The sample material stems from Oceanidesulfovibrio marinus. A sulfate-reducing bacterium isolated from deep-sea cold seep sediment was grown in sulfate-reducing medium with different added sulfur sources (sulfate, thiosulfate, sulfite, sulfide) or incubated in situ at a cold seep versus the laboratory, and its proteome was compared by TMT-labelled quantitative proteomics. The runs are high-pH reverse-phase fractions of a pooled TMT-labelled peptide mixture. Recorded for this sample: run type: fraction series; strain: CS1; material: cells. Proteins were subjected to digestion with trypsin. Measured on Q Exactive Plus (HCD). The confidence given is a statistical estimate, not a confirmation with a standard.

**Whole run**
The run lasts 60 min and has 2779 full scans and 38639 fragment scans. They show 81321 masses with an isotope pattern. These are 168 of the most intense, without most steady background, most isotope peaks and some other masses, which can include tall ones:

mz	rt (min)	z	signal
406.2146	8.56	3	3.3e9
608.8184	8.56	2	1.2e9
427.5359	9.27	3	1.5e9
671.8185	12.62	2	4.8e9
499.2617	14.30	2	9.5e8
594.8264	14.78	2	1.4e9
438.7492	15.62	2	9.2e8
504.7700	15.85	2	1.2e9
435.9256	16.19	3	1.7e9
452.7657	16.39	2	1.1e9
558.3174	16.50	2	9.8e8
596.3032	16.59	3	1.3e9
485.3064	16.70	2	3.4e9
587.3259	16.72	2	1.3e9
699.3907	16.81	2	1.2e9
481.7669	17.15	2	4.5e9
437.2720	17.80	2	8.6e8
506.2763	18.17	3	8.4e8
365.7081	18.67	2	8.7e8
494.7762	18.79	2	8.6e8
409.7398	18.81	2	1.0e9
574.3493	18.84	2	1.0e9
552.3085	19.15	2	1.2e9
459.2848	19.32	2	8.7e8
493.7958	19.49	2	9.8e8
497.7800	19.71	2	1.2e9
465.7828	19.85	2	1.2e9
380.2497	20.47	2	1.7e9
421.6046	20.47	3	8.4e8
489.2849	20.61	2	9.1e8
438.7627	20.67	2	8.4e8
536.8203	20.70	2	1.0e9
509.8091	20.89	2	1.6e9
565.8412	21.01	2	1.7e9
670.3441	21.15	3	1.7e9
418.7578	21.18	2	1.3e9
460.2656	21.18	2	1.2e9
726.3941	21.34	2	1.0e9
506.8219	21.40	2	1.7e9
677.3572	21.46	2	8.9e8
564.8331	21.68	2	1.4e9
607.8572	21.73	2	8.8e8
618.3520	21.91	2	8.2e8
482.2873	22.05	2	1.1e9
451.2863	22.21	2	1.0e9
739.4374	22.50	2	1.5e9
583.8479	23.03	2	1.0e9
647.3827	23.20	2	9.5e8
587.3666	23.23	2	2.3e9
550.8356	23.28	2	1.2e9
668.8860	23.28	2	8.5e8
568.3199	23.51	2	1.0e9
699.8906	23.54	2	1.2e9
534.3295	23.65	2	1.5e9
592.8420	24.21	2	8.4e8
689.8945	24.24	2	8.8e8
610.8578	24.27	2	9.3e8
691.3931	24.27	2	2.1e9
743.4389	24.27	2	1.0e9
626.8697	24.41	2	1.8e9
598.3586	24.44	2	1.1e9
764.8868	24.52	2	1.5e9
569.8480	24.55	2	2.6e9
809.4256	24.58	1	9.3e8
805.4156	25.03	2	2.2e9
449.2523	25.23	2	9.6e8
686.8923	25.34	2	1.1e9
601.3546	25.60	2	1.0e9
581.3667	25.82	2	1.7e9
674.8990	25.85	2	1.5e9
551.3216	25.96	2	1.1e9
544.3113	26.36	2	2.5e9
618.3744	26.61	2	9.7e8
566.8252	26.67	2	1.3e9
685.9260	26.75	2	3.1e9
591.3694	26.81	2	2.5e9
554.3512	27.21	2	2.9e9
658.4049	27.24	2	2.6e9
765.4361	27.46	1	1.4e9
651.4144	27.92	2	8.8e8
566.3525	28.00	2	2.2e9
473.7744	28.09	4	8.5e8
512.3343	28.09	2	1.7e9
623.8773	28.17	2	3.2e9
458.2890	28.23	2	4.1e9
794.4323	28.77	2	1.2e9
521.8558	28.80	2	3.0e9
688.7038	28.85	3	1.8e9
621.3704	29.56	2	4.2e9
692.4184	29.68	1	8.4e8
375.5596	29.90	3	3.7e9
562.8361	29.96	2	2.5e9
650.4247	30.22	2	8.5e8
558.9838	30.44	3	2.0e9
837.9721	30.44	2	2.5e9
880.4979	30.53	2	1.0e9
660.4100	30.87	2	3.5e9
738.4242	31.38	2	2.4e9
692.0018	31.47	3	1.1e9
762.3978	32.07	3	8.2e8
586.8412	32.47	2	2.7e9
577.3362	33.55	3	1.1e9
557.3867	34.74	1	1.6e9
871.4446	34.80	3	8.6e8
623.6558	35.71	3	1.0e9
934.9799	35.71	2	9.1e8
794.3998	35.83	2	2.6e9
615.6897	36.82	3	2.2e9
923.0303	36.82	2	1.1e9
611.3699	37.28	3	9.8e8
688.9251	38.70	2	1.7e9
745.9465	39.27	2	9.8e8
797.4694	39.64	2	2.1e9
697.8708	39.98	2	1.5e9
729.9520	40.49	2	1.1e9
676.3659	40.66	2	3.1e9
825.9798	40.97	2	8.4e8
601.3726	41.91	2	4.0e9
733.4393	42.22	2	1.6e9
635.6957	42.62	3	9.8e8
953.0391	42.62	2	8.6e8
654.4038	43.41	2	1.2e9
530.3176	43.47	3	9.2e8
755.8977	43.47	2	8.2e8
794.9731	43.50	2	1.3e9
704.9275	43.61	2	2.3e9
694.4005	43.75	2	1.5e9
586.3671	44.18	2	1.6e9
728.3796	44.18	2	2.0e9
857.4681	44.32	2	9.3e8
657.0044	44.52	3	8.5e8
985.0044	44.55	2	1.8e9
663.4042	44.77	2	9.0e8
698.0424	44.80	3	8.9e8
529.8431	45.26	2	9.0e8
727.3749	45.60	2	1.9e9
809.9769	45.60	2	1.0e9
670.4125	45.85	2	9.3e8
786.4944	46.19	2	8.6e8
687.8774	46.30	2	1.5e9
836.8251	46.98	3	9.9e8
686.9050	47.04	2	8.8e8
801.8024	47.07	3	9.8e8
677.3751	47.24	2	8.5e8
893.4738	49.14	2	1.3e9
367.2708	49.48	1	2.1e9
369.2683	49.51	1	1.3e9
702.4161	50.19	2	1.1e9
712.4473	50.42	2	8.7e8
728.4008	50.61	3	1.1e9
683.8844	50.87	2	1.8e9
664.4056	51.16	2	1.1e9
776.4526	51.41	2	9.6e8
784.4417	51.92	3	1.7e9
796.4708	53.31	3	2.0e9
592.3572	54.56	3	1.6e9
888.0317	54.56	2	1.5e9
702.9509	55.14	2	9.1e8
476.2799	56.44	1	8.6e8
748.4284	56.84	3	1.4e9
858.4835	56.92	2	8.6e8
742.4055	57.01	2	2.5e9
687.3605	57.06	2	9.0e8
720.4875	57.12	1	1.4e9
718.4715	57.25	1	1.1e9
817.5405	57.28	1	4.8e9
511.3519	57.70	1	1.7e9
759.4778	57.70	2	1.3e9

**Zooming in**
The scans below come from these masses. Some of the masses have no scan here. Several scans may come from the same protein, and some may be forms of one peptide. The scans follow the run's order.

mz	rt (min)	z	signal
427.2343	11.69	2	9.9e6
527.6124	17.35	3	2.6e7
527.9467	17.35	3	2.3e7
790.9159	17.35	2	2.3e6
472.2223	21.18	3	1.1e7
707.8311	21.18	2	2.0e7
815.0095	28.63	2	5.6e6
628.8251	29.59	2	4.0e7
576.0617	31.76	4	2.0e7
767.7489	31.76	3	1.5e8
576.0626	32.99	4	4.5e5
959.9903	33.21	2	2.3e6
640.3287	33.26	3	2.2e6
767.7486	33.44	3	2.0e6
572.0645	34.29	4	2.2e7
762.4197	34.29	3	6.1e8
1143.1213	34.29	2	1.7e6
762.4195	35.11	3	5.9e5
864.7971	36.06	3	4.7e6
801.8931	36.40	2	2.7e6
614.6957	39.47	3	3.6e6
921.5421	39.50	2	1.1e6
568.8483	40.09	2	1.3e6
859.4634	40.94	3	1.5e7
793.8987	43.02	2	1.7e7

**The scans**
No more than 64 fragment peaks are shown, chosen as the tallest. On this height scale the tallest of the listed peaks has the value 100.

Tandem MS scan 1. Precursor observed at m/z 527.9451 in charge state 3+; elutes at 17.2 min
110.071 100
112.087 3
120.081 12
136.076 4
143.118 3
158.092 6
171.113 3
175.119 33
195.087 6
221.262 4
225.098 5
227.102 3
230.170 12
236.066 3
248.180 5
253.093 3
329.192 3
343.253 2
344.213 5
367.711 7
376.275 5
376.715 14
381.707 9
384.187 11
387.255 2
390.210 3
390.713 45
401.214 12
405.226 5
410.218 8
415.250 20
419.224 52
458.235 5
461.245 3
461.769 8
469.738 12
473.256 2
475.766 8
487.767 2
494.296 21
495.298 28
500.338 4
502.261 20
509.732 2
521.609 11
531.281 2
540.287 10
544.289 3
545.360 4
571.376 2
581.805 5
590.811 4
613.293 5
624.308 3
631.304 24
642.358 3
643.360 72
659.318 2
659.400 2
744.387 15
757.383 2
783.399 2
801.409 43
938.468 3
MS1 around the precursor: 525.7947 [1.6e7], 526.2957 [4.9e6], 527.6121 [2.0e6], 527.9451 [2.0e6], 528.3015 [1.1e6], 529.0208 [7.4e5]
Assignment: [TMT6plex]-NAIDHGLETPER picked at isotope +1
Certainty: fairly high, 90%
Fragment assignments: Imm-H = 110.07 | Imm-R-NH3 = 112.09 | internal-GL-CO = 143.12 | y1-NH3 = 158.09 | internal-GL = 171.11 | y1 = 175.12 | internal-HG = 195.09 | internal-DH-CO = 225.10 | internal-PE = 227.10 | tag ion = 230.17 | internal-DH = 253.09 | b1 = 344.21 | b5-H2O^2+ = 381.71 | y3-NH3 = 384.19 | a2 = 387.26 | b5^2+ = 390.71 | y3 = 401.21 | b6-H2O^2+ = 410.22 | b2 = 415.25 | b6^2+ = 419.22 | y8^2+ = 469.74 | b7^2+ = 475.77 | a3 = 500.34 | y4 = 502.26 | parent-H2O^3+ = 521.61 | b8-H2O^2+ = 531.28 | b8^2+ = 540.29 | b9-H2O^2+ = 581.81 | b9^2+ = 590.81 | y5-H2O = 613.29 | y5 = 631.30 | b4 = 643.36 | y6 = 744.39 | y7-H2O = 783.40 | y7 = 801.41 | y8 = 938.47

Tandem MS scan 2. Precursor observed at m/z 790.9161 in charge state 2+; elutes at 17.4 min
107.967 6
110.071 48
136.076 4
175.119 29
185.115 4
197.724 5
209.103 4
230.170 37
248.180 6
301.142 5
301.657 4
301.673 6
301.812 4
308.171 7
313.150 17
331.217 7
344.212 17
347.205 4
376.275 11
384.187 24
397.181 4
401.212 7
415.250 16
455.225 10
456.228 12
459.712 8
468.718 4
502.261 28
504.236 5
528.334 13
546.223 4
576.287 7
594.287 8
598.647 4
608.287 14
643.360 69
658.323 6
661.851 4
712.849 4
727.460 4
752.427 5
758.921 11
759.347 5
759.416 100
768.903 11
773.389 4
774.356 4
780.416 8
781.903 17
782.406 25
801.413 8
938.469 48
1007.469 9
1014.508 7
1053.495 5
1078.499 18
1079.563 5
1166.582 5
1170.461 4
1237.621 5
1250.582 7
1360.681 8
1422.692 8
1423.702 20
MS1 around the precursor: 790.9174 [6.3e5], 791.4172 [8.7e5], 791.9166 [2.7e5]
Assignment: [TMT6plex]-NAIDHGLETPER
Certainty: high, 99%
Fragment assignments: Imm-H = 110.07 | y1 = 175.12 | tag ion = 230.17 | internal-HGL = 308.17 | b1 = 344.21 | y3-NH3 = 384.19 | y3 = 401.21 | b2 = 415.25 | y4 = 502.26 | b3 = 528.33 | b4 = 643.36 | a5 = 752.43 | b5 = 780.42 | parent-H2O^2+ = 781.90 | parent-NH3^2+ = 782.41 | y7 = 801.41 | y8 = 938.47 | y9 = 1053.50 | b8 = 1079.56 | y10 = 1166.58 | y11 = 1237.62

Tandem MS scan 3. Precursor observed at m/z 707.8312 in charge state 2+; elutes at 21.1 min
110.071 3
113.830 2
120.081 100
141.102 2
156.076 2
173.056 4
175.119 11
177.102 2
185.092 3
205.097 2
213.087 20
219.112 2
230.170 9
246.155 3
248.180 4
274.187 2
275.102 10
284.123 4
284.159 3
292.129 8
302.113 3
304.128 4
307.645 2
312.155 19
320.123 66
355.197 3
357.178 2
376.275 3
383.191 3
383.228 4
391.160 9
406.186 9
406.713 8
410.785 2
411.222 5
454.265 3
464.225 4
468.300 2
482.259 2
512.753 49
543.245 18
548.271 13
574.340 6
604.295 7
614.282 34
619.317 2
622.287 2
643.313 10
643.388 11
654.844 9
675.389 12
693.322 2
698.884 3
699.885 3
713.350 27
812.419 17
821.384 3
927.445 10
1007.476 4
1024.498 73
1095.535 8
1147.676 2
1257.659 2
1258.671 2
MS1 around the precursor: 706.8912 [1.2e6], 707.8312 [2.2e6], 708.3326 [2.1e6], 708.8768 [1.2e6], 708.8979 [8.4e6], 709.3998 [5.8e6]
Assignment: DGFAPDVVAHC[Carbamidomethyl]AR
Certainty: high, 99%
Fragment assignments: Imm-H = 110.07 | Imm-F = 120.08 | b2 = 173.06 | y1 = 175.12 | internal-GF-CO = 177.10 | internal-PD-CO = 185.09 | internal-GF = 205.10 | internal-PD = 213.09 | internal-FA = 219.11 | y2 = 246.16 | internal-APD = 284.12 | a3 = 292.13 | b3-H2O = 302.11 | internal-PDV = 312.16 | b3 = 320.12 | y6^2+ = 357.18 | internal-APDV = 383.19 | b4 = 391.16 | y3 = 406.19 | y7^2+ = 406.71 | internal-PDVV = 411.22 | y8^2+ = 464.23 | internal-PDVVA = 482.26 | y9^2+ = 512.75 | y4 = 543.25 | y10^2+ = 548.27 | y5 = 614.28 | internal-PDVVAH = 619.32 | y6 = 713.35 | y7 = 812.42 | y8 = 927.45 | y9-NH3 = 1007.48 | y9 = 1024.50 | y10 = 1095.54

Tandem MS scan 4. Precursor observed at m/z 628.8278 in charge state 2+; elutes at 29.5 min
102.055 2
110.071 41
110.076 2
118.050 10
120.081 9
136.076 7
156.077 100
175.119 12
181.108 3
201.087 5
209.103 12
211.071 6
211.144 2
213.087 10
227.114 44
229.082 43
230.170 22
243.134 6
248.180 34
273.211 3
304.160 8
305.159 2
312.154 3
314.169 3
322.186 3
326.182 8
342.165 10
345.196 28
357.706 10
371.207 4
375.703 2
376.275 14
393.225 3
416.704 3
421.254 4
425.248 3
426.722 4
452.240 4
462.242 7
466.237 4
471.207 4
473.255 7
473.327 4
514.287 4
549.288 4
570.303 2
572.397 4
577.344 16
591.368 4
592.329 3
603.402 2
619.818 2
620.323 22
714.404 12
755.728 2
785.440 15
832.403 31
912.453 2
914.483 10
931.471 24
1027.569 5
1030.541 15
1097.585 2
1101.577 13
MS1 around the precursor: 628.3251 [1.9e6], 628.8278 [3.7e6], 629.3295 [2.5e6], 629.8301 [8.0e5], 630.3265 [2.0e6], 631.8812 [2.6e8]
Assignment: [TMT6plex]-DGFAPDVVAH
Certainty: high, 99%
Fragment assignments: Imm-H = 110.07 | Imm-F = 120.08 | y1 = 156.08 | y2-H2O = 209.10 | internal-PD = 213.09 | y2 = 227.11 | tag ion = 230.17 | internal-PDV = 312.15 | internal-DVV = 314.17 | y3 = 326.18 | b1 = 345.20 | y4 = 425.25 | b3 = 549.29 | a4 = 592.33 | parent-H2O^2+ = 619.82 | b4 = 620.32 | b6 = 832.40 | y9 = 912.45 | b7 = 931.47 | b8 = 1030.54 | b9 = 1101.58

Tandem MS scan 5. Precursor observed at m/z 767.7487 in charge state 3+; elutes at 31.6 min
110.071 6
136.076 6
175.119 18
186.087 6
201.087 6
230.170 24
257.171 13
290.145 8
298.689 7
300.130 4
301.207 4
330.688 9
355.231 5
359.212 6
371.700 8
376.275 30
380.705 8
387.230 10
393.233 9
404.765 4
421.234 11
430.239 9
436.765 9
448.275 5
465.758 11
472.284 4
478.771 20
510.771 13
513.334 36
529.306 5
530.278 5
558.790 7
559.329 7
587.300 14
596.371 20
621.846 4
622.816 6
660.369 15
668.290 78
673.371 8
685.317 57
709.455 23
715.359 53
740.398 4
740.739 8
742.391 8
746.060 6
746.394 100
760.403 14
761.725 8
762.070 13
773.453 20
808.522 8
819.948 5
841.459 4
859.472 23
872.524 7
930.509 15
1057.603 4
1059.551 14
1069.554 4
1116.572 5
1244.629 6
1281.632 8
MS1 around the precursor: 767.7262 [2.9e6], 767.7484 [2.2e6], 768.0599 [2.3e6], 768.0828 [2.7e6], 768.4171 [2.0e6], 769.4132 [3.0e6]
Assignment: [TMT6plex]-ETVNSVAEGGANAVLM[Oxidation]HK[TMT6plex]
Certainty: high, 99%
Fragment assignments: Imm-H = 110.07 | internal-GGA = 186.09 | tag ion = 230.17 | y2^2+ = 257.17 | y3-CH4SO^2+ = 298.69 | internal-GGAN = 300.13 | y3^2+ = 330.69 | y4-CH4SO^2+ = 355.23 | b1 = 359.21 | y1 = 376.28 | y4^2+ = 387.23 | y5-CH4SO^2+ = 404.77 | y5^2+ = 436.77 | y6^2+ = 472.28 | y2 = 513.33 | y7^2+ = 529.31 | b3 = 559.33 | y3-CH4SO = 596.37 | y10^2+ = 621.85 | y3 = 660.37 | b4 = 673.37 | y4-CH4SO = 709.46 | b5-H2O = 742.39 | b5 = 760.40 | parent-NH3^3+ = 762.07 | y4 = 773.45 | y5-CH4SO = 808.52 | b6-H2O = 841.46 | b6 = 859.47 | y5 = 872.52 | b7 = 930.51 | y7 = 1057.60 | b8 = 1059.55 | b9 = 1116.57 | b11 = 1244.63

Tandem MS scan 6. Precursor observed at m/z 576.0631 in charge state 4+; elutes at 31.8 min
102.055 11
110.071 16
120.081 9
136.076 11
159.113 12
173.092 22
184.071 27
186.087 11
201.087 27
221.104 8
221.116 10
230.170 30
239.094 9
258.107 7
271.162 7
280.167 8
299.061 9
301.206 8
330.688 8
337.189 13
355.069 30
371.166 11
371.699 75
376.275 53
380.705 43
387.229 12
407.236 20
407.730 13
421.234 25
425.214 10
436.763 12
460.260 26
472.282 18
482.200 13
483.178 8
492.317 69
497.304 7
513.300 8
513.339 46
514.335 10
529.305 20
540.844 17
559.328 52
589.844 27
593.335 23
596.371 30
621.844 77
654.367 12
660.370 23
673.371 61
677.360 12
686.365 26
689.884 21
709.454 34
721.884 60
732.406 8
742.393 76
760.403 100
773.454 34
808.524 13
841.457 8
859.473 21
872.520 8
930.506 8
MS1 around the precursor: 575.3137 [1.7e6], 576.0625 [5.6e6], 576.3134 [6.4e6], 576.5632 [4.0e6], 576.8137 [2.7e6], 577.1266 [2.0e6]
Same neutral mass as scan 5, in a different charge state and at about the same time. Recurring here: scan 5's y3^2+, y4, y4^2+, y5, y5^2+, y6^2+, y7^2+ and y10^2+.
Assignment: [TMT6plex]-ETVNSVAEGGANAVLM[Oxidation]HK[TMT6plex]
Certainty: high, 99%
Fragment assignments: Imm-E = 102.06 | Imm-H = 110.07 | internal-AE-CO = 173.09 | internal-AN = 186.09 | internal-AE = 201.09 | tag ion = 230.17 | internal-AEG = 258.11 | y3^2+ = 330.69 | y1 = 376.28 | y4^2+ = 387.23 | y5^2+ = 436.76 | b2 = 460.26 | y6^2+ = 472.28 | y7-CH4SO^2+ = 497.30 | y2 = 513.34 | y7^2+ = 529.31 | b3 = 559.33 | y10-CH4SO^2+ = 589.84 | y9^2+ = 593.34 | y3-CH4SO = 596.37 | y10^2+ = 621.84 | y11-CH4SO^2+ = 654.37 | y3 = 660.37 | b4 = 673.37 | y11-H2O^2+ = 677.36 | y11^2+ = 686.37 | y12-CH4SO^2+ = 689.88 | y4-CH4SO = 709.45 | y12^2+ = 721.88 | a5 = 732.41 | b5-H2O = 742.39 | b5 = 760.40 | y4 = 773.45 | y5-CH4SO = 808.52 | b6-H2O = 841.46 | b6 = 859.47 | y5 = 872.52 | b7 = 930.51

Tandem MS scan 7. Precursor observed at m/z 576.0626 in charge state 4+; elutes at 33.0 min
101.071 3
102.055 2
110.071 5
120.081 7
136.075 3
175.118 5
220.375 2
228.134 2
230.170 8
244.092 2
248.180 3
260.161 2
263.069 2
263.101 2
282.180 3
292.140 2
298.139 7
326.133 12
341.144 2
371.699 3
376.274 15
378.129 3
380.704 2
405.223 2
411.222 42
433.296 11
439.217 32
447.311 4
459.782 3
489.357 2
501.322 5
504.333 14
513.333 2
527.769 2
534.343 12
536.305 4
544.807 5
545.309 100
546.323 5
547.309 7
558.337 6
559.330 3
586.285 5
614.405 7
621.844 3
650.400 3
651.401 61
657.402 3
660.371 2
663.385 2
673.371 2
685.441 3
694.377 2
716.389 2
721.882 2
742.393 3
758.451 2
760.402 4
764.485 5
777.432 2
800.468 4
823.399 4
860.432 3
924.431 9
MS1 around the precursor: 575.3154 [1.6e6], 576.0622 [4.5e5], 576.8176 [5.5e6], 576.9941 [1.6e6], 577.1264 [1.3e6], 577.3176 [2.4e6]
Same precursor as scan 6. Recurring here: scan 6's b3, b4, b5, y1, y2, y3, y10^2+ and y12^2+.
Assignment: [TMT6plex]-ETVNSVAEGGANAVLM[Oxidation]HK[TMT6plex]
Certainty: fairly high, 90%
Fragment assignments: Imm-E = 102.06 | Imm-H = 110.07 | tag ion = 230.17 | y1 = 376.27 | y2 = 513.33 | b3 = 559.33 | y10^2+ = 621.84 | y3 = 660.37 | b4 = 673.37 | y12^2+ = 721.88 | b5-H2O = 742.39 | b5 = 760.40

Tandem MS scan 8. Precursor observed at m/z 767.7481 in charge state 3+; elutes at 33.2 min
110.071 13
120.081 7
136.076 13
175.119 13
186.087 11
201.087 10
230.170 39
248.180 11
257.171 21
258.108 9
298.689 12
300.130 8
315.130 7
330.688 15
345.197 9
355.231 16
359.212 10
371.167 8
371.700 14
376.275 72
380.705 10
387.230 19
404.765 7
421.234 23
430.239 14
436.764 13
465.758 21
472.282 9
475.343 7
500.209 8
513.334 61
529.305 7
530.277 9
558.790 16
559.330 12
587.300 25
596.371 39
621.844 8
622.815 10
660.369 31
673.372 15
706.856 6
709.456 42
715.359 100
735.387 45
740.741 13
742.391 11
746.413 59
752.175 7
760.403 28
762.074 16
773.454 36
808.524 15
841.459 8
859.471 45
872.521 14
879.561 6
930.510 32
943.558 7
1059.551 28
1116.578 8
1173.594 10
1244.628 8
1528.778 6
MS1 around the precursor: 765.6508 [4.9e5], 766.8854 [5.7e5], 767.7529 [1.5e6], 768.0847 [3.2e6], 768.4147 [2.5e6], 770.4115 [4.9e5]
The same neutral mass as scan 6, at another charge. Recurring here: scan 6's y3^2+, y4, y4^2+, y5, y5^2+, y6^2+, y7^2+ and y10^2+.
Assignment: [TMT6plex]-ETVNSVAEGGANAVLM[Oxidation]HK[TMT6plex]
Certainty: high, 99%
Fragment assignments: Imm-H = 110.07 | internal-AN = 186.09 | internal-AE = 201.09 | tag ion = 230.17 | y2^2+ = 257.17 | internal-AEG = 258.11 | y3-CH4SO^2+ = 298.69 | internal-GGAN = 300.13 | internal-AEGG = 315.13 | y3^2+ = 330.69 | y4-CH4SO^2+ = 355.23 | b1 = 359.21 | y1 = 376.28 | y4^2+ = 387.23 | y5-CH4SO^2+ = 404.77 | y5^2+ = 436.76 | y6^2+ = 472.28 | y2 = 513.33 | y7^2+ = 529.31 | b3 = 559.33 | y3-CH4SO = 596.37 | y10^2+ = 621.84 | y3 = 660.37 | b4 = 673.37 | y4-CH4SO = 709.46 | b5-H2O = 742.39 | parent-CH4SO^3+ = 746.41 | b5 = 760.40 | parent-NH3^3+ = 762.07 | y4 = 773.45 | y5-CH4SO = 808.52 | b6-H2O = 841.46 | b6 = 859.47 | y5 = 872.52 | y6-CH4SO = 879.56 | b7 = 930.51 | y6 = 943.56 | b8 = 1059.55 | b9 = 1116.58 | b10 = 1173.59 | b11 = 1244.63 | b14 = 1528.78

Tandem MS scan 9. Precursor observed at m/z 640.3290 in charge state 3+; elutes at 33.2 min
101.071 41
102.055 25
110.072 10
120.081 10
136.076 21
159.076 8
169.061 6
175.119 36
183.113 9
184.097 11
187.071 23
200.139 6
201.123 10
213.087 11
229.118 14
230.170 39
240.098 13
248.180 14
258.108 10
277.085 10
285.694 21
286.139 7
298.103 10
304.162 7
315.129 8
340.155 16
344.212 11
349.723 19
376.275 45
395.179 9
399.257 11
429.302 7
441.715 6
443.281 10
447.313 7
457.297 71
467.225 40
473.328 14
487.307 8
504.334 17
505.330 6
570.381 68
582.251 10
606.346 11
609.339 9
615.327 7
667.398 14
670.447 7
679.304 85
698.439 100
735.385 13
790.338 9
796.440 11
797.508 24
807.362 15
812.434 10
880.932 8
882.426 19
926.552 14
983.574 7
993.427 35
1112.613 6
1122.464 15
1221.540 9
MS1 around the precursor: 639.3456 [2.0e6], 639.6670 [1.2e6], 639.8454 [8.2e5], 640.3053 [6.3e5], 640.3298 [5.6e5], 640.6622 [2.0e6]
Assignment: [TMT6plex]-NLLQVEGEQPDYER
Certainty: high, 99%
Fragment assignments: Imm-Q = 101.07 | Imm-E = 102.06 | Imm-Y = 136.08 | internal-EG-CO = 159.08 | internal-EG-H2O = 169.06 | y1 = 175.12 | internal-EG = 187.07 | internal-VE-CO = 201.12 | internal-PD = 213.09 | internal-VE = 229.12 | tag ion = 230.17 | internal-EQ-H2O = 240.10 | internal-EQ = 258.11 | internal-VEG = 286.14 | y2 = 304.16 | internal-GEQ = 315.13 | y5^2+ = 340.16 | b1 = 344.21 | y6-H2O^2+ = 395.18 | a2 = 429.30 | b2 = 457.30 | y3 = 467.23 | b3 = 570.38 | y4 = 582.25 | a4 = 670.45 | y5 = 679.30 | b4 = 698.44 | y6-NH3 = 790.34 | b5 = 797.51 | y6 = 807.36 | b6 = 926.55 | b7 = 983.57 | y8 = 993.43 | b8 = 1112.61 | y9 = 1122.46 | y10 = 1221.54

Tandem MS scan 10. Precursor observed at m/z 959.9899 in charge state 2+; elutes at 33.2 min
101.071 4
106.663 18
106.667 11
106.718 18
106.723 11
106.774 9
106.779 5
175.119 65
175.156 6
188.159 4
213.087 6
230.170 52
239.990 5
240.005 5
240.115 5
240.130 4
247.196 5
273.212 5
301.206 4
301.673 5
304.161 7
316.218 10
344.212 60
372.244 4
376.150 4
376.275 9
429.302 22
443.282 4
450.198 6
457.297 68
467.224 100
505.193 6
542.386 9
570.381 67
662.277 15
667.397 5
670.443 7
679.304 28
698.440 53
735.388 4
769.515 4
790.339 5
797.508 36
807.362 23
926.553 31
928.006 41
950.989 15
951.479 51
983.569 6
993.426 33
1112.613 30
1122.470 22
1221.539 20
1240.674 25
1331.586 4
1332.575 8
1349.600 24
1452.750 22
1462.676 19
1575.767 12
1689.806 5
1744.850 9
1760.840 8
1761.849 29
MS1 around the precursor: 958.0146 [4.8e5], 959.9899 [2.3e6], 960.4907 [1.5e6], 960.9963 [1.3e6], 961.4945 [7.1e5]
The same neutral mass as scan 9, in a different charge state and at about the same time. The peaks in common include that scan's y1, y2, y3, y5, y6, y8, y9 and y10.
Assignment: [TMT6plex]-NLLQVEGEQPDYER
Certainty: high, 99%
Fragment assignments: Imm-Q = 101.07 | y1 = 175.12 | internal-PD = 213.09 | tag ion = 230.17 | y2 = 304.16 | a1 = 316.22 | b1 = 344.21 | internal-PDY = 376.15 | a2 = 429.30 | y3-NH3 = 450.20 | b2 = 457.30 | y3 = 467.22 | internal-PDYE = 505.19 | a3 = 542.39 | b3 = 570.38 | y5-NH3 = 662.28 | a4 = 670.44 | y5 = 679.30 | b4 = 698.44 | a5 = 769.52 | y6-NH3 = 790.34 | b5 = 797.51 | y6 = 807.36 | b6 = 926.55 | parent-H2O^2+ = 950.99 | parent-NH3^2+ = 951.48 | b7 = 983.57 | y8 = 993.43 | b8 = 1112.61 | y9 = 1122.47 | y10 = 1221.54 | b9 = 1240.67 | y11-H2O = 1331.59 | y11-NH3 = 1332.58 | y11 = 1349.60 | b11 = 1452.75 | y12 = 1462.68 | y13 = 1575.77 | b13 = 1744.85

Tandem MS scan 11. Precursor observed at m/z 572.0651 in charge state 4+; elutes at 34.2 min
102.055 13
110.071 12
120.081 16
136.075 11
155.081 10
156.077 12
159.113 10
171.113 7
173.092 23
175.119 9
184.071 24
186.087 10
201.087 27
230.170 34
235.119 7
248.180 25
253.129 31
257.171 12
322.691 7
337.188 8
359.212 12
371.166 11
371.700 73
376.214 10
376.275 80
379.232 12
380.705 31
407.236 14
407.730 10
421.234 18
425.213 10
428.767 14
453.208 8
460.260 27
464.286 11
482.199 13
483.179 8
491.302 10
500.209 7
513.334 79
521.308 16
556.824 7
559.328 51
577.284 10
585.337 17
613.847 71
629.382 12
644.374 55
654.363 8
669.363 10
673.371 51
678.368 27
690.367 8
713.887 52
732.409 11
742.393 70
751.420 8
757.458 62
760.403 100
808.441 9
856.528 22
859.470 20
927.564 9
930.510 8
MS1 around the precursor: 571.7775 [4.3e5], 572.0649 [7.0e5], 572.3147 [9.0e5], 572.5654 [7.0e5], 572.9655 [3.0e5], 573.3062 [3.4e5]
Against scan 7, this peptide measures about 15.99 Da lighter. Shared peaks include scan 7's b3, b4, b5, y1 and y2. Moved by the same mass, divided by the ion's charge: scan 7's y3 to 644.37, y10^2+ to 613.85, y12^2+ to 713.89.
Assignment: [TMT6plex]-ETVNSVAEGGANAVLMHK[TMT6plex]
Certainty: high, 99%
Fragment assignments: Imm-E = 102.06 | Imm-H = 110.07 | internal-VA = 171.11 | internal-AE-CO = 173.09 | internal-AN = 186.09 | internal-AE = 201.09 | tag ion = 230.17 | y2^2+ = 257.17 | y3^2+ = 322.69 | b1 = 359.21 | y1 = 376.28 | y4^2+ = 379.23 | y5^2+ = 428.77 | b2 = 460.26 | y6^2+ = 464.29 | y2 = 513.33 | y7^2+ = 521.31 | y8^2+ = 556.82 | b3 = 559.33 | y9^2+ = 585.34 | y10^2+ = 613.85 | y3 = 644.37 | y11-H2O^2+ = 669.36 | b4 = 673.37 | y11^2+ = 678.37 | y12^2+ = 713.89 | a5 = 732.41 | b5-H2O = 742.39 | y4 = 757.46 | b5 = 760.40 | y5 = 856.53 | b6 = 859.47 | y6 = 927.56 | b7 = 930.51

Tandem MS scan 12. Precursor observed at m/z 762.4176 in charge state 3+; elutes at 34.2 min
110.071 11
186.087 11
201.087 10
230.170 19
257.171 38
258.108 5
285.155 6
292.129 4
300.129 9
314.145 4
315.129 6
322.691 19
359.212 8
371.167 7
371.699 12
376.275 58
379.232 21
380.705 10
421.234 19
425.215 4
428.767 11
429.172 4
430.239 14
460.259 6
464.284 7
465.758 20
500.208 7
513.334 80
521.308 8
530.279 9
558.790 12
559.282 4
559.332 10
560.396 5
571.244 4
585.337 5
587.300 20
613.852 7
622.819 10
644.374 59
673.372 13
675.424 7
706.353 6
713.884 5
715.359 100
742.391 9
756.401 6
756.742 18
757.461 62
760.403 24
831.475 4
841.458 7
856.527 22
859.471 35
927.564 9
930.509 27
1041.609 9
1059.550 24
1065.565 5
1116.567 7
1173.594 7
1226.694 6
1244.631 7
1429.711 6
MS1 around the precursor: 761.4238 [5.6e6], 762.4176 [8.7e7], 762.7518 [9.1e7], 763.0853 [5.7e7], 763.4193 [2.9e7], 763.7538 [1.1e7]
The same neutral mass as scan 11, in a different charge state and at about the same time. Shared peaks include scan 11's y5, y5^2+, y6, y6^2+, y7^2+, y9^2+, y10^2+ and y12^2+.
Assignment: [TMT6plex]-ETVNSVAEGGANAVLMHK[TMT6plex]
Certainty: high, 99%
Fragment assignments: Imm-H = 110.07 | internal-AN = 186.09 | internal-AE = 201.09 | tag ion = 230.17 | y2^2+ = 257.17 | internal-AEG = 258.11 | internal-NAV = 285.16 | internal-GGAN = 300.13 | internal-GANA = 314.15 | internal-AEGG = 315.13 | y3^2+ = 322.69 | b1 = 359.21 | y1 = 376.28 | y4^2+ = 379.23 | y5^2+ = 428.77 | b2 = 460.26 | y6^2+ = 464.28 | y2 = 513.33 | y7^2+ = 521.31 | b3 = 559.33 | y9^2+ = 585.34 | y10^2+ = 613.85 | y3 = 644.37 | b4 = 673.37 | y12^2+ = 713.88 | b5-H2O = 742.39 | parent-NH3^3+ = 756.74 | y4 = 757.46 | b5 = 760.40 | a6 = 831.48 | b6-H2O = 841.46 | y5 = 856.53 | b6 = 859.47 | y6 = 927.56 | b7 = 930.51 | y7 = 1041.61 | b8 = 1059.55 | b9 = 1116.57 | b10 = 1173.59 | y10 = 1226.69 | b11 = 1244.63 | b13 = 1429.71

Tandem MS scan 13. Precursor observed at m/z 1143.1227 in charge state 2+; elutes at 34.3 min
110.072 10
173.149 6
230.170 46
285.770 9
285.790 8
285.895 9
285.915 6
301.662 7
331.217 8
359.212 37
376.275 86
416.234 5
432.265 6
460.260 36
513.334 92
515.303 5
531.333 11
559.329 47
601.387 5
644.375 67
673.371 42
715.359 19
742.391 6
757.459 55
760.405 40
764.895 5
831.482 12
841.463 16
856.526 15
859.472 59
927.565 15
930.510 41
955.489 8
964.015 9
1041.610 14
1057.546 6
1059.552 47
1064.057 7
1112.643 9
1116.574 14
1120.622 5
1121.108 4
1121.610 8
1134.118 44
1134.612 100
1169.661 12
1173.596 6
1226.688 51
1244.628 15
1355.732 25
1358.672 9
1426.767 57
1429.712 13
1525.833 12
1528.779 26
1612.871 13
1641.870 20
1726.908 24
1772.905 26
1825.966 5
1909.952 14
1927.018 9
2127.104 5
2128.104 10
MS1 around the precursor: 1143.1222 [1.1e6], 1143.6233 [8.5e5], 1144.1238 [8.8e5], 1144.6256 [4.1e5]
The same neutral mass as scan 12, in a different charge state and at about the same time. Shared peaks include that scan's y1, y2, y3, y4, y5, y6, y7 and y10.
Assignment: [TMT6plex]-ETVNSVAEGGANAVLMHK[TMT6plex]
Certainty: high, 99%
Fragment assignments: Imm-H = 110.07 | tag ion = 230.17 | a1 = 331.22 | b1 = 359.21 | y1 = 376.28 | a2 = 432.27 | b2 = 460.26 | y2 = 513.33 | a3 = 531.33 | b3 = 559.33 | y3 = 644.38 | b4 = 673.37 | b5-H2O = 742.39 | y4 = 757.46 | b5 = 760.41 | a6 = 831.48 | b6-H2O = 841.46 | y5 = 856.53 | b6 = 859.47 | y6 = 927.57 | b7 = 930.51 | b17^2+ = 955.49 | y17^2+ = 964.02 | y7 = 1041.61 | b8 = 1059.55 | y8 = 1112.64 | b9 = 1116.57 | parent-H2O^2+ = 1134.12 | parent-NH3^2+ = 1134.61 | y9 = 1169.66 | b10 = 1173.60 | y10 = 1226.69 | b11 = 1244.63 | y11 = 1355.73 | b12 = 1358.67 | y12 = 1426.77 | b13 = 1429.71 | y13 = 1525.83 | b14 = 1528.78 | y14 = 1612.87 | b15 = 1641.87 | y15 = 1726.91 | b16 = 1772.91 | y16 = 1825.97 | b17 = 1909.95 | y17 = 1927.02

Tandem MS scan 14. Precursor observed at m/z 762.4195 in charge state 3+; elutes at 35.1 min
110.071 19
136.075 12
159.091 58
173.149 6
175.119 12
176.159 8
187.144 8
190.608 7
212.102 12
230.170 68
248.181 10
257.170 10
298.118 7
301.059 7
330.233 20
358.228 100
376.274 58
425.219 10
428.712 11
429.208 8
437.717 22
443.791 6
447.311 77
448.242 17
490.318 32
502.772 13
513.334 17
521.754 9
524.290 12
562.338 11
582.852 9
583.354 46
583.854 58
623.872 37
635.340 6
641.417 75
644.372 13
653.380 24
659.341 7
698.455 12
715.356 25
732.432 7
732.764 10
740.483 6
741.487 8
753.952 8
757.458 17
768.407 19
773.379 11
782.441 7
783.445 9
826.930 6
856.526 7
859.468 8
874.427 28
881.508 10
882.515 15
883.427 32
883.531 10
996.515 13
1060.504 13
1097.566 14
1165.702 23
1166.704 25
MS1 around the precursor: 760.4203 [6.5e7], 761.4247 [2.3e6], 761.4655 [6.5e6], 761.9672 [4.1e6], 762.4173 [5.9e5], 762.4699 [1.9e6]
The same neutral mass as scan 11, at another charge. The peaks in common include that scan's b6, y1, y2, y2^2+, y3, y4 and y5.
Assignment: [TMT6plex]-ETVNSVAEGGANAVLMHK[TMT6plex]
Certainty: fairly high, 90%
Fragment assignments: Imm-H = 110.07 | tag ion = 230.17 | y2^2+ = 257.17 | y1 = 376.27 | y2 = 513.33 | y3 = 644.37 | y4 = 757.46 | y5 = 856.53 | b6 = 859.47
Looks chimeric with: [TMT6plex]-QPPMVVPPAK[TMT6plex], 2+, precursor 761.47. Ions: y2 = 447.31 | y4 = 641.42 | y5 = 740.48 | b5 = 782.44 | b6 = 881.51

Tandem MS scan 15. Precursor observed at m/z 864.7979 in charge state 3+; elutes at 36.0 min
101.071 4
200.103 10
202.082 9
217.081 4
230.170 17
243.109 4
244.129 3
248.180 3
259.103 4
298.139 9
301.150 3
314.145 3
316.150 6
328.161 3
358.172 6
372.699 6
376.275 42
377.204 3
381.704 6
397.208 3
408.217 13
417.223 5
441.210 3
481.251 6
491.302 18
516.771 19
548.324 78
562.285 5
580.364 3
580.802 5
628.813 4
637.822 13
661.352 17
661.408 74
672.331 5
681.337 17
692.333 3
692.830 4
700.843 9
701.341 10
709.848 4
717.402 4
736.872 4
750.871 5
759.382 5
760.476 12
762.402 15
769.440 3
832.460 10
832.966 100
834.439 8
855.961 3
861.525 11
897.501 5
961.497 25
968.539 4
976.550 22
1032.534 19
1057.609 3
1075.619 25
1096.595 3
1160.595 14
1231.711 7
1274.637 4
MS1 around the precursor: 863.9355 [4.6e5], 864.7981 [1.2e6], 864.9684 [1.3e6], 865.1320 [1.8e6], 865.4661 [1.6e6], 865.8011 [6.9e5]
Assignment: [TMT6plex]-M[Oxidation]GQVTAQAQNSGVVDTVIGDK[TMT6plex]
Certainty: high, 99%
Fragment assignments: Imm-Q = 101.07 | internal-AQ = 200.10 | internal-NS = 202.08 | internal-DT = 217.08 | tag ion = 230.17 | internal-QN = 243.11 | internal-SGV = 244.13 | internal-NSG = 259.10 | internal-VDT-H2O = 298.14 | internal-TAQ = 301.15 | internal-AQN = 314.15 | internal-VDT = 316.15 | internal-QAQ = 328.16 | internal-NSGV = 358.17 | y1 = 376.28 | b1 = 377.20 | y2 = 491.30 | y3 = 548.32 | b3 = 562.29 | b4 = 661.35 | y4 = 661.41 | y5 = 760.48 | b5 = 762.40 | b6-CH4SO = 769.44 | y6 = 861.53 | b7-CH4SO = 897.50 | b7 = 961.50 | b8-CH4SO = 968.54 | y7 = 976.55 | b8 = 1032.53 | y8-H2O = 1057.61 | y8 = 1075.62 | b9-CH4SO = 1096.60 | b9 = 1160.60 | y10 = 1231.71 | b10 = 1274.64

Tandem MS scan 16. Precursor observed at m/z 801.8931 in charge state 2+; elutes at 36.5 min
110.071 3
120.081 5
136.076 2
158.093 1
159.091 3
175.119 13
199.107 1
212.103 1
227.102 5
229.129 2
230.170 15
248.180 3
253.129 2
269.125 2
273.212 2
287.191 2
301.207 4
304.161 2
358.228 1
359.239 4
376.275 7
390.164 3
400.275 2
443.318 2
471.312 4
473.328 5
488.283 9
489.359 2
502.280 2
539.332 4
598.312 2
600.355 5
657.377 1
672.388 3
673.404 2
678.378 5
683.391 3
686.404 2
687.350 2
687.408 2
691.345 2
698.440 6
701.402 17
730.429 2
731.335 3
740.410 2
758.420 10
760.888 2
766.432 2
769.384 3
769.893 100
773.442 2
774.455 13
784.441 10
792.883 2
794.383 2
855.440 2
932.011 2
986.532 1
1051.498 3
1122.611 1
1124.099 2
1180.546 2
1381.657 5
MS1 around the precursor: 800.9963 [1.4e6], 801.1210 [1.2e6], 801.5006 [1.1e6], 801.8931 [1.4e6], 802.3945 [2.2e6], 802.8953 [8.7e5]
Assignment: [TMT6plex]-GSGAM[Oxidation]FGFDEIAR
Certainty: fairly high, 90%
Fragment assignments: Imm-F = 120.08 | y1-NH3 = 158.09 | y1 = 175.12 | y2-NH3 = 229.13 | tag ion = 230.17 | b1 = 287.19 | y3 = 359.24 | y4 = 488.28 | b4 = 502.28 | parent-CH4SO^2+ = 769.89 | parent-H2O^2+ = 792.88 | b9-CH4SO = 1051.50 | b10-CH4SO = 1180.55

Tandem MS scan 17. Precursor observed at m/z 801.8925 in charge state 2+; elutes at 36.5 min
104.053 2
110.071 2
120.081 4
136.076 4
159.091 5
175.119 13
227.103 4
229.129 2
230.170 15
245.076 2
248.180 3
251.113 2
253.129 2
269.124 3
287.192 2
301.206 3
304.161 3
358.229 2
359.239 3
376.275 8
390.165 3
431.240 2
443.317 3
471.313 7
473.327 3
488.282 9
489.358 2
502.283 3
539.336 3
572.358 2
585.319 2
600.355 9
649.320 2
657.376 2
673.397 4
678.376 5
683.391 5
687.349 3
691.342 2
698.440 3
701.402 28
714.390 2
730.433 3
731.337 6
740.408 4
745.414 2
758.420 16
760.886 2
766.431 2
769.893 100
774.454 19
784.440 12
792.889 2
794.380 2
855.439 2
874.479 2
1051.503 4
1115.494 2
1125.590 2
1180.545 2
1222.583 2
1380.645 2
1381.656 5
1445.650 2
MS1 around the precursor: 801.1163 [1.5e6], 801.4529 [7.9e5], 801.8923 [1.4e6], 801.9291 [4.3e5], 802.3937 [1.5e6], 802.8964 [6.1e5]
Same precursor as scan 16 and at about the same time. Recurring here: scan 16's b1, b4, y1, y3 and y4.
Assignment: [TMT6plex]-GSGAM[Oxidation]FGFDEIAR
Certainty: fairly high, 90%
Fragment assignments: Imm-M = 104.05 | Imm-F = 120.08 | y1 = 175.12 | y2-NH3 = 229.13 | tag ion = 230.17 | b1 = 287.19 | y3 = 359.24 | b3 = 431.24 | y4 = 488.28 | b4 = 502.28 | b5-CH4SO = 585.32 | b5 = 649.32 | parent-CH4SO^2+ = 769.89 | parent-H2O^2+ = 792.89 | b9-CH4SO = 1051.50 | b9 = 1115.49 | b10-CH4SO = 1180.55

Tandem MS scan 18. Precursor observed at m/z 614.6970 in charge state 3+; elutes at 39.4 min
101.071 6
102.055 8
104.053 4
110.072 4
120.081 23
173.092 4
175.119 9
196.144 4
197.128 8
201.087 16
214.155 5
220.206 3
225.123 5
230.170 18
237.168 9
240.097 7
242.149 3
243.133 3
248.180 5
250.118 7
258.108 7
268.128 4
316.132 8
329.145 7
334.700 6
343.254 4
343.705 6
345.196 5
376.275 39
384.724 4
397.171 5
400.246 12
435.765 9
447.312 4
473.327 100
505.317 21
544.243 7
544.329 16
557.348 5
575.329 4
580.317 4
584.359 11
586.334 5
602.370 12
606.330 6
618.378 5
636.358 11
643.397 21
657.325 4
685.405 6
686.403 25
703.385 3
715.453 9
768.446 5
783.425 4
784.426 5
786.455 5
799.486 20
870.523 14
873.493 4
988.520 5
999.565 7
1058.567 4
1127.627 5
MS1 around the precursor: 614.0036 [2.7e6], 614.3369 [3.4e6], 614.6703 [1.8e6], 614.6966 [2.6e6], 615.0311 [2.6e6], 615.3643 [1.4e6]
Assignment: [TMT6plex]-LANTGLAEQLEPK[TMT6plex]
Certainty: high, 99%
Fragment assignments: Imm-Q = 101.07 | Imm-E = 102.06 | internal-AE-CO = 173.09 | internal-AE = 201.09 | internal-QL-CO = 214.16 | internal-LE-H2O = 225.12 | tag ion = 230.17 | y2^2+ = 237.17 | internal-EQ-H2O = 240.10 | internal-QL = 242.15 | internal-LE = 243.13 | internal-EQ = 258.11 | internal-AEQ = 329.15 | b1 = 343.25 | y1 = 376.28 | y2 = 473.33 | y3-H2O = 584.36 | y3 = 602.37 | b5 = 686.40 | y4 = 715.45 | b6 = 799.49 | b7 = 870.52 | b8 = 999.57 | b9 = 1127.63

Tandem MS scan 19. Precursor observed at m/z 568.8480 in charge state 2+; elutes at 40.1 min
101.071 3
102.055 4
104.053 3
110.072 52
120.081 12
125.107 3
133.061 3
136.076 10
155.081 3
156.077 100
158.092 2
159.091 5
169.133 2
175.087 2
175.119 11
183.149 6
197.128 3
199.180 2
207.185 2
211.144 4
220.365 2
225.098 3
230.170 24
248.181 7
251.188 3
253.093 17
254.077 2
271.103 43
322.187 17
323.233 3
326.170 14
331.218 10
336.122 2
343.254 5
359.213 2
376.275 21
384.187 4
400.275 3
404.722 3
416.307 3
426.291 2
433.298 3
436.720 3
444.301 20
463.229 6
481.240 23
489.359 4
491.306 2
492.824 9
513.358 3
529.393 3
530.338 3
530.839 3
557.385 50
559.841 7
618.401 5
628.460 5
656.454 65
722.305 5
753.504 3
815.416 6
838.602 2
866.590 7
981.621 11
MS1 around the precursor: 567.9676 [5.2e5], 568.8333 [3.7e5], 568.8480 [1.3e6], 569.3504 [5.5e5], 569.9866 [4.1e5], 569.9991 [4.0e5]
Assignment: [TMT6plex]-TIIVPLDH
Certainty: high, 99%
Fragment assignments: Imm-H = 110.07 | y1 = 156.08 | internal-VP-CO = 169.13 | internal-PL-CO = 183.15 | internal-VP = 197.13 | internal-PL = 211.14 | tag ion = 230.17 | y2-H2O = 253.09 | y2 = 271.10 | internal-PLD = 326.17 | b1 = 331.22 | y3 = 384.19 | a2 = 416.31 | b2-H2O = 426.29 | b2 = 444.30 | y4-H2O = 463.23 | y4 = 481.24 | a3 = 529.39 | b3 = 557.39 | parent-H2O^2+ = 559.84 | a4 = 628.46 | b4 = 656.45 | b5 = 753.50 | b6 = 866.59 | b7 = 981.62

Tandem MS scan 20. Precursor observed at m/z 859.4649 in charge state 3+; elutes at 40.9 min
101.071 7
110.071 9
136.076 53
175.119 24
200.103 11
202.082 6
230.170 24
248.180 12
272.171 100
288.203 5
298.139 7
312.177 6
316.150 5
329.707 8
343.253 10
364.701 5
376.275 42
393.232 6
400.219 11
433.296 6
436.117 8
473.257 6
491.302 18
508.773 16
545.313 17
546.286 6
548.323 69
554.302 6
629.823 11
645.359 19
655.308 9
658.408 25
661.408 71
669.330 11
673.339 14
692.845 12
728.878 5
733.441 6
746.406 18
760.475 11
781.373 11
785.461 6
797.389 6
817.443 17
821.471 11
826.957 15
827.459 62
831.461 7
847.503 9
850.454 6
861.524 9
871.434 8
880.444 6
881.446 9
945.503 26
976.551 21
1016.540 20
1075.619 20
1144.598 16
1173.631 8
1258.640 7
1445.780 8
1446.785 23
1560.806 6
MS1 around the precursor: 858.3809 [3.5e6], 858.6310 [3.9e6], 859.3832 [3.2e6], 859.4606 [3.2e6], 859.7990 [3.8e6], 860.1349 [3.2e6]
Compared with scan 15, the neutral mass is about 16.00 Da lighter. Shared peaks include scan 15's y1, y2, y3, y4, y5, y6, y7 and y8. Shifted by that mass: scan 15's b3 to 546.29, b4 to 645.36, b5 to 746.41, b7 to 945.50, b8 to 1016.54.
Assignment: [TMT6plex]-MGQVTAQAQNSGVVDTVIGDK[TMT6plex]
Certainty: high, 99%
Fragment assignments: Imm-Q = 101.07 | tag ion = 230.17 | internal-VDT-H2O = 298.14 | internal-VDT = 316.15 | y1 = 376.28 | b2-H2O = 400.22 | y2 = 491.30 | b3 = 546.29 | y3 = 548.32 | b4 = 645.36 | y4 = 661.41 | b5 = 746.41 | y5 = 760.48 | b6 = 817.44 | y6 = 861.52 | b7 = 945.50 | y7 = 976.55 | b8 = 1016.54 | y8 = 1075.62 | b9 = 1144.60 | b10 = 1258.64

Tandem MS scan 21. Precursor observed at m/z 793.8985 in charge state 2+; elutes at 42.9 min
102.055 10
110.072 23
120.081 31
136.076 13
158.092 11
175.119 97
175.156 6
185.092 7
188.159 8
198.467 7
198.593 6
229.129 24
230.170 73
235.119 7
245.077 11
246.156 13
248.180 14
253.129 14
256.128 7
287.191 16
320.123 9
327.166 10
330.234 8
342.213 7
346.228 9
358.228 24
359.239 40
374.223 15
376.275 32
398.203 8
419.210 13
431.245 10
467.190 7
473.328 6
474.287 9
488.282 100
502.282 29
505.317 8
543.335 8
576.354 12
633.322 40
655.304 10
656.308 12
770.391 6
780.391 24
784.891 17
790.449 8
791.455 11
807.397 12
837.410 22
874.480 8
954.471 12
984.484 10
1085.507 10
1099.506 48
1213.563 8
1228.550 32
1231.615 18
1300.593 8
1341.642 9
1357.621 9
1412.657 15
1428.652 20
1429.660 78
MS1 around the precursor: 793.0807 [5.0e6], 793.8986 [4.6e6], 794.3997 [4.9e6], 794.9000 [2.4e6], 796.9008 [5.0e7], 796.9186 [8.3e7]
Compared with scan 17, the neutral mass is about 15.99 Da lighter. The peaks in common include scan 17's b1, b3, b4, y1, y3 and y4. Moved by the same mass: scan 17's b5 to 633.32, b9 to 1099.51.
Assignment: [TMT6plex]-GSGAMFGFDEIAR
Certainty: high, 99%
Fragment assignments: Imm-E = 102.06 | Imm-F = 120.08 | y1-NH3 = 158.09 | y1 = 175.12 | y2-NH3 = 229.13 | tag ion = 230.17 | internal-DE = 245.08 | y2 = 246.16 | b1 = 287.19 | internal-GFD = 320.12 | y3-NH3 = 342.21 | a2 = 346.23 | y3 = 359.24 | b2 = 374.22 | b3 = 431.25 | internal-FGFD = 467.19 | a4 = 474.29 | y4 = 488.28 | b4 = 502.28 | b5 = 633.32 | b6 = 780.39 | parent-H2O^2+ = 784.89 | y7 = 807.40 | b7 = 837.41 | y8 = 954.47 | b8 = 984.48 | y9 = 1085.51 | b9 = 1099.51 | y11 = 1213.56 | b10 = 1228.55 | y12 = 1300.59 | b11 = 1341.64 | b12 = 1412.66

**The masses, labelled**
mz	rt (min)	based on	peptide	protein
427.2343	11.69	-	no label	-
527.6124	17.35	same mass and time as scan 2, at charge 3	[TMT6plex]-NAIDHGLETPER	Chemotaxis protein CheA (A0A6P1ZFE8)
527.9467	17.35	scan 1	[TMT6plex]-NAIDHGLETPER picked at isotope +1	Chemotaxis protein CheA (A0A6P1ZFE8)
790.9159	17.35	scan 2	[TMT6plex]-NAIDHGLETPER	Chemotaxis protein CheA (A0A6P1ZFE8)
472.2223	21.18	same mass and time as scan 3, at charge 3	DGFAPDVVAHC[Carbamidomethyl]AR	2-amino-3,7-dideoxy-D-threo-hept-6-ulosonate synthase (A0A6P1ZKA1)
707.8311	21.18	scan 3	DGFAPDVVAHC[Carbamidomethyl]AR	2-amino-3,7-dideoxy-D-threo-hept-6-ulosonate synthase (A0A6P1ZKA1)
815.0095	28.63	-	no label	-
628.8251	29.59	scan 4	[TMT6plex]-DGFAPDVVAH	2-amino-3,7-dideoxy-D-threo-hept-6-ulosonate synthase (A0A6P1ZKA1)
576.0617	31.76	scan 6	[TMT6plex]-ETVNSVAEGGANAVLM[Oxidation]HK[TMT6plex]	2-amino-3,7-dideoxy-D-threo-hept-6-ulosonate synthase (A0A6P1ZKA1)
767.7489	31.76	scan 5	[TMT6plex]-ETVNSVAEGGANAVLM[Oxidation]HK[TMT6plex]	2-amino-3,7-dideoxy-D-threo-hept-6-ulosonate synthase (A0A6P1ZKA1)
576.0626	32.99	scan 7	[TMT6plex]-ETVNSVAEGGANAVLM[Oxidation]HK[TMT6plex]	2-amino-3,7-dideoxy-D-threo-hept-6-ulosonate synthase (A0A6P1ZKA1)
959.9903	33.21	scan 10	[TMT6plex]-NLLQVEGEQPDYER	Chemotaxis protein CheA (A0A6P1ZFE8)
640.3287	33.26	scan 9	[TMT6plex]-NLLQVEGEQPDYER	Chemotaxis protein CheA (A0A6P1ZFE8)
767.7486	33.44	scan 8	[TMT6plex]-ETVNSVAEGGANAVLM[Oxidation]HK[TMT6plex]	2-amino-3,7-dideoxy-D-threo-hept-6-ulosonate synthase (A0A6P1ZKA1)
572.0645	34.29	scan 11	[TMT6plex]-ETVNSVAEGGANAVLMHK[TMT6plex]	2-amino-3,7-dideoxy-D-threo-hept-6-ulosonate synthase (A0A6P1ZKA1)
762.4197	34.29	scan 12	[TMT6plex]-ETVNSVAEGGANAVLMHK[TMT6plex]	2-amino-3,7-dideoxy-D-threo-hept-6-ulosonate synthase (A0A6P1ZKA1)
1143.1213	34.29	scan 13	[TMT6plex]-ETVNSVAEGGANAVLMHK[TMT6plex]	2-amino-3,7-dideoxy-D-threo-hept-6-ulosonate synthase (A0A6P1ZKA1)
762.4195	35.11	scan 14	[TMT6plex]-ETVNSVAEGGANAVLMHK[TMT6plex]	2-amino-3,7-dideoxy-D-threo-hept-6-ulosonate synthase (A0A6P1ZKA1)
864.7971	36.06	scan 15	[TMT6plex]-M[Oxidation]GQVTAQAQNSGVVDTVIGDK[TMT6plex]	modA
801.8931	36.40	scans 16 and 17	[TMT6plex]-GSGAM[Oxidation]FGFDEIAR	Chemotaxis protein CheA (A0A6P1ZFE8)
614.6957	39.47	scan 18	[TMT6plex]-LANTGLAEQLEPK[TMT6plex]	modA
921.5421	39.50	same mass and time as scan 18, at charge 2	[TMT6plex]-LANTGLAEQLEPK[TMT6plex]	modA
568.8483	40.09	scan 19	[TMT6plex]-TIIVPLDH	2-amino-3,7-dideoxy-D-threo-hept-6-ulosonate synthase (A0A6P1ZKA1)
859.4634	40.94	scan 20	[TMT6plex]-MGQVTAQAQNSGVVDTVIGDK[TMT6plex]	modA
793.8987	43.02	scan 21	[TMT6plex]-GSGAMFGFDEIAR	Chemotaxis protein CheA (A0A6P1ZFE8)

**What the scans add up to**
- Scans 1, 2, 9, 10, 16, 17 and 21: 3 peptides of Chemotaxis protein CheA (DQK91_17850, A0A6P1ZFE8). These scans cover residues 76-88, 440-451 and 624-637 of its 707 residues.
- Scans 3, 4, 5, 6, 7, 8, 11, 12, 13, 14 and 19: 4 peptides of 2-amino-3,7-dideoxy-D-threo-hept-6-ulosonate synthase (DQK91_05050, A0A6P1ZKA1). These scans cover residues 20-27, 42-59 and 154-166 of its 268 residues.
- Scans 15, 18 and 20: 2 peptides of Molybdate ABC transporter substrate-binding protein (modA, A0A6P1ZBT7). These scans cover residues 61-81 and 156-168 of its 255 residues.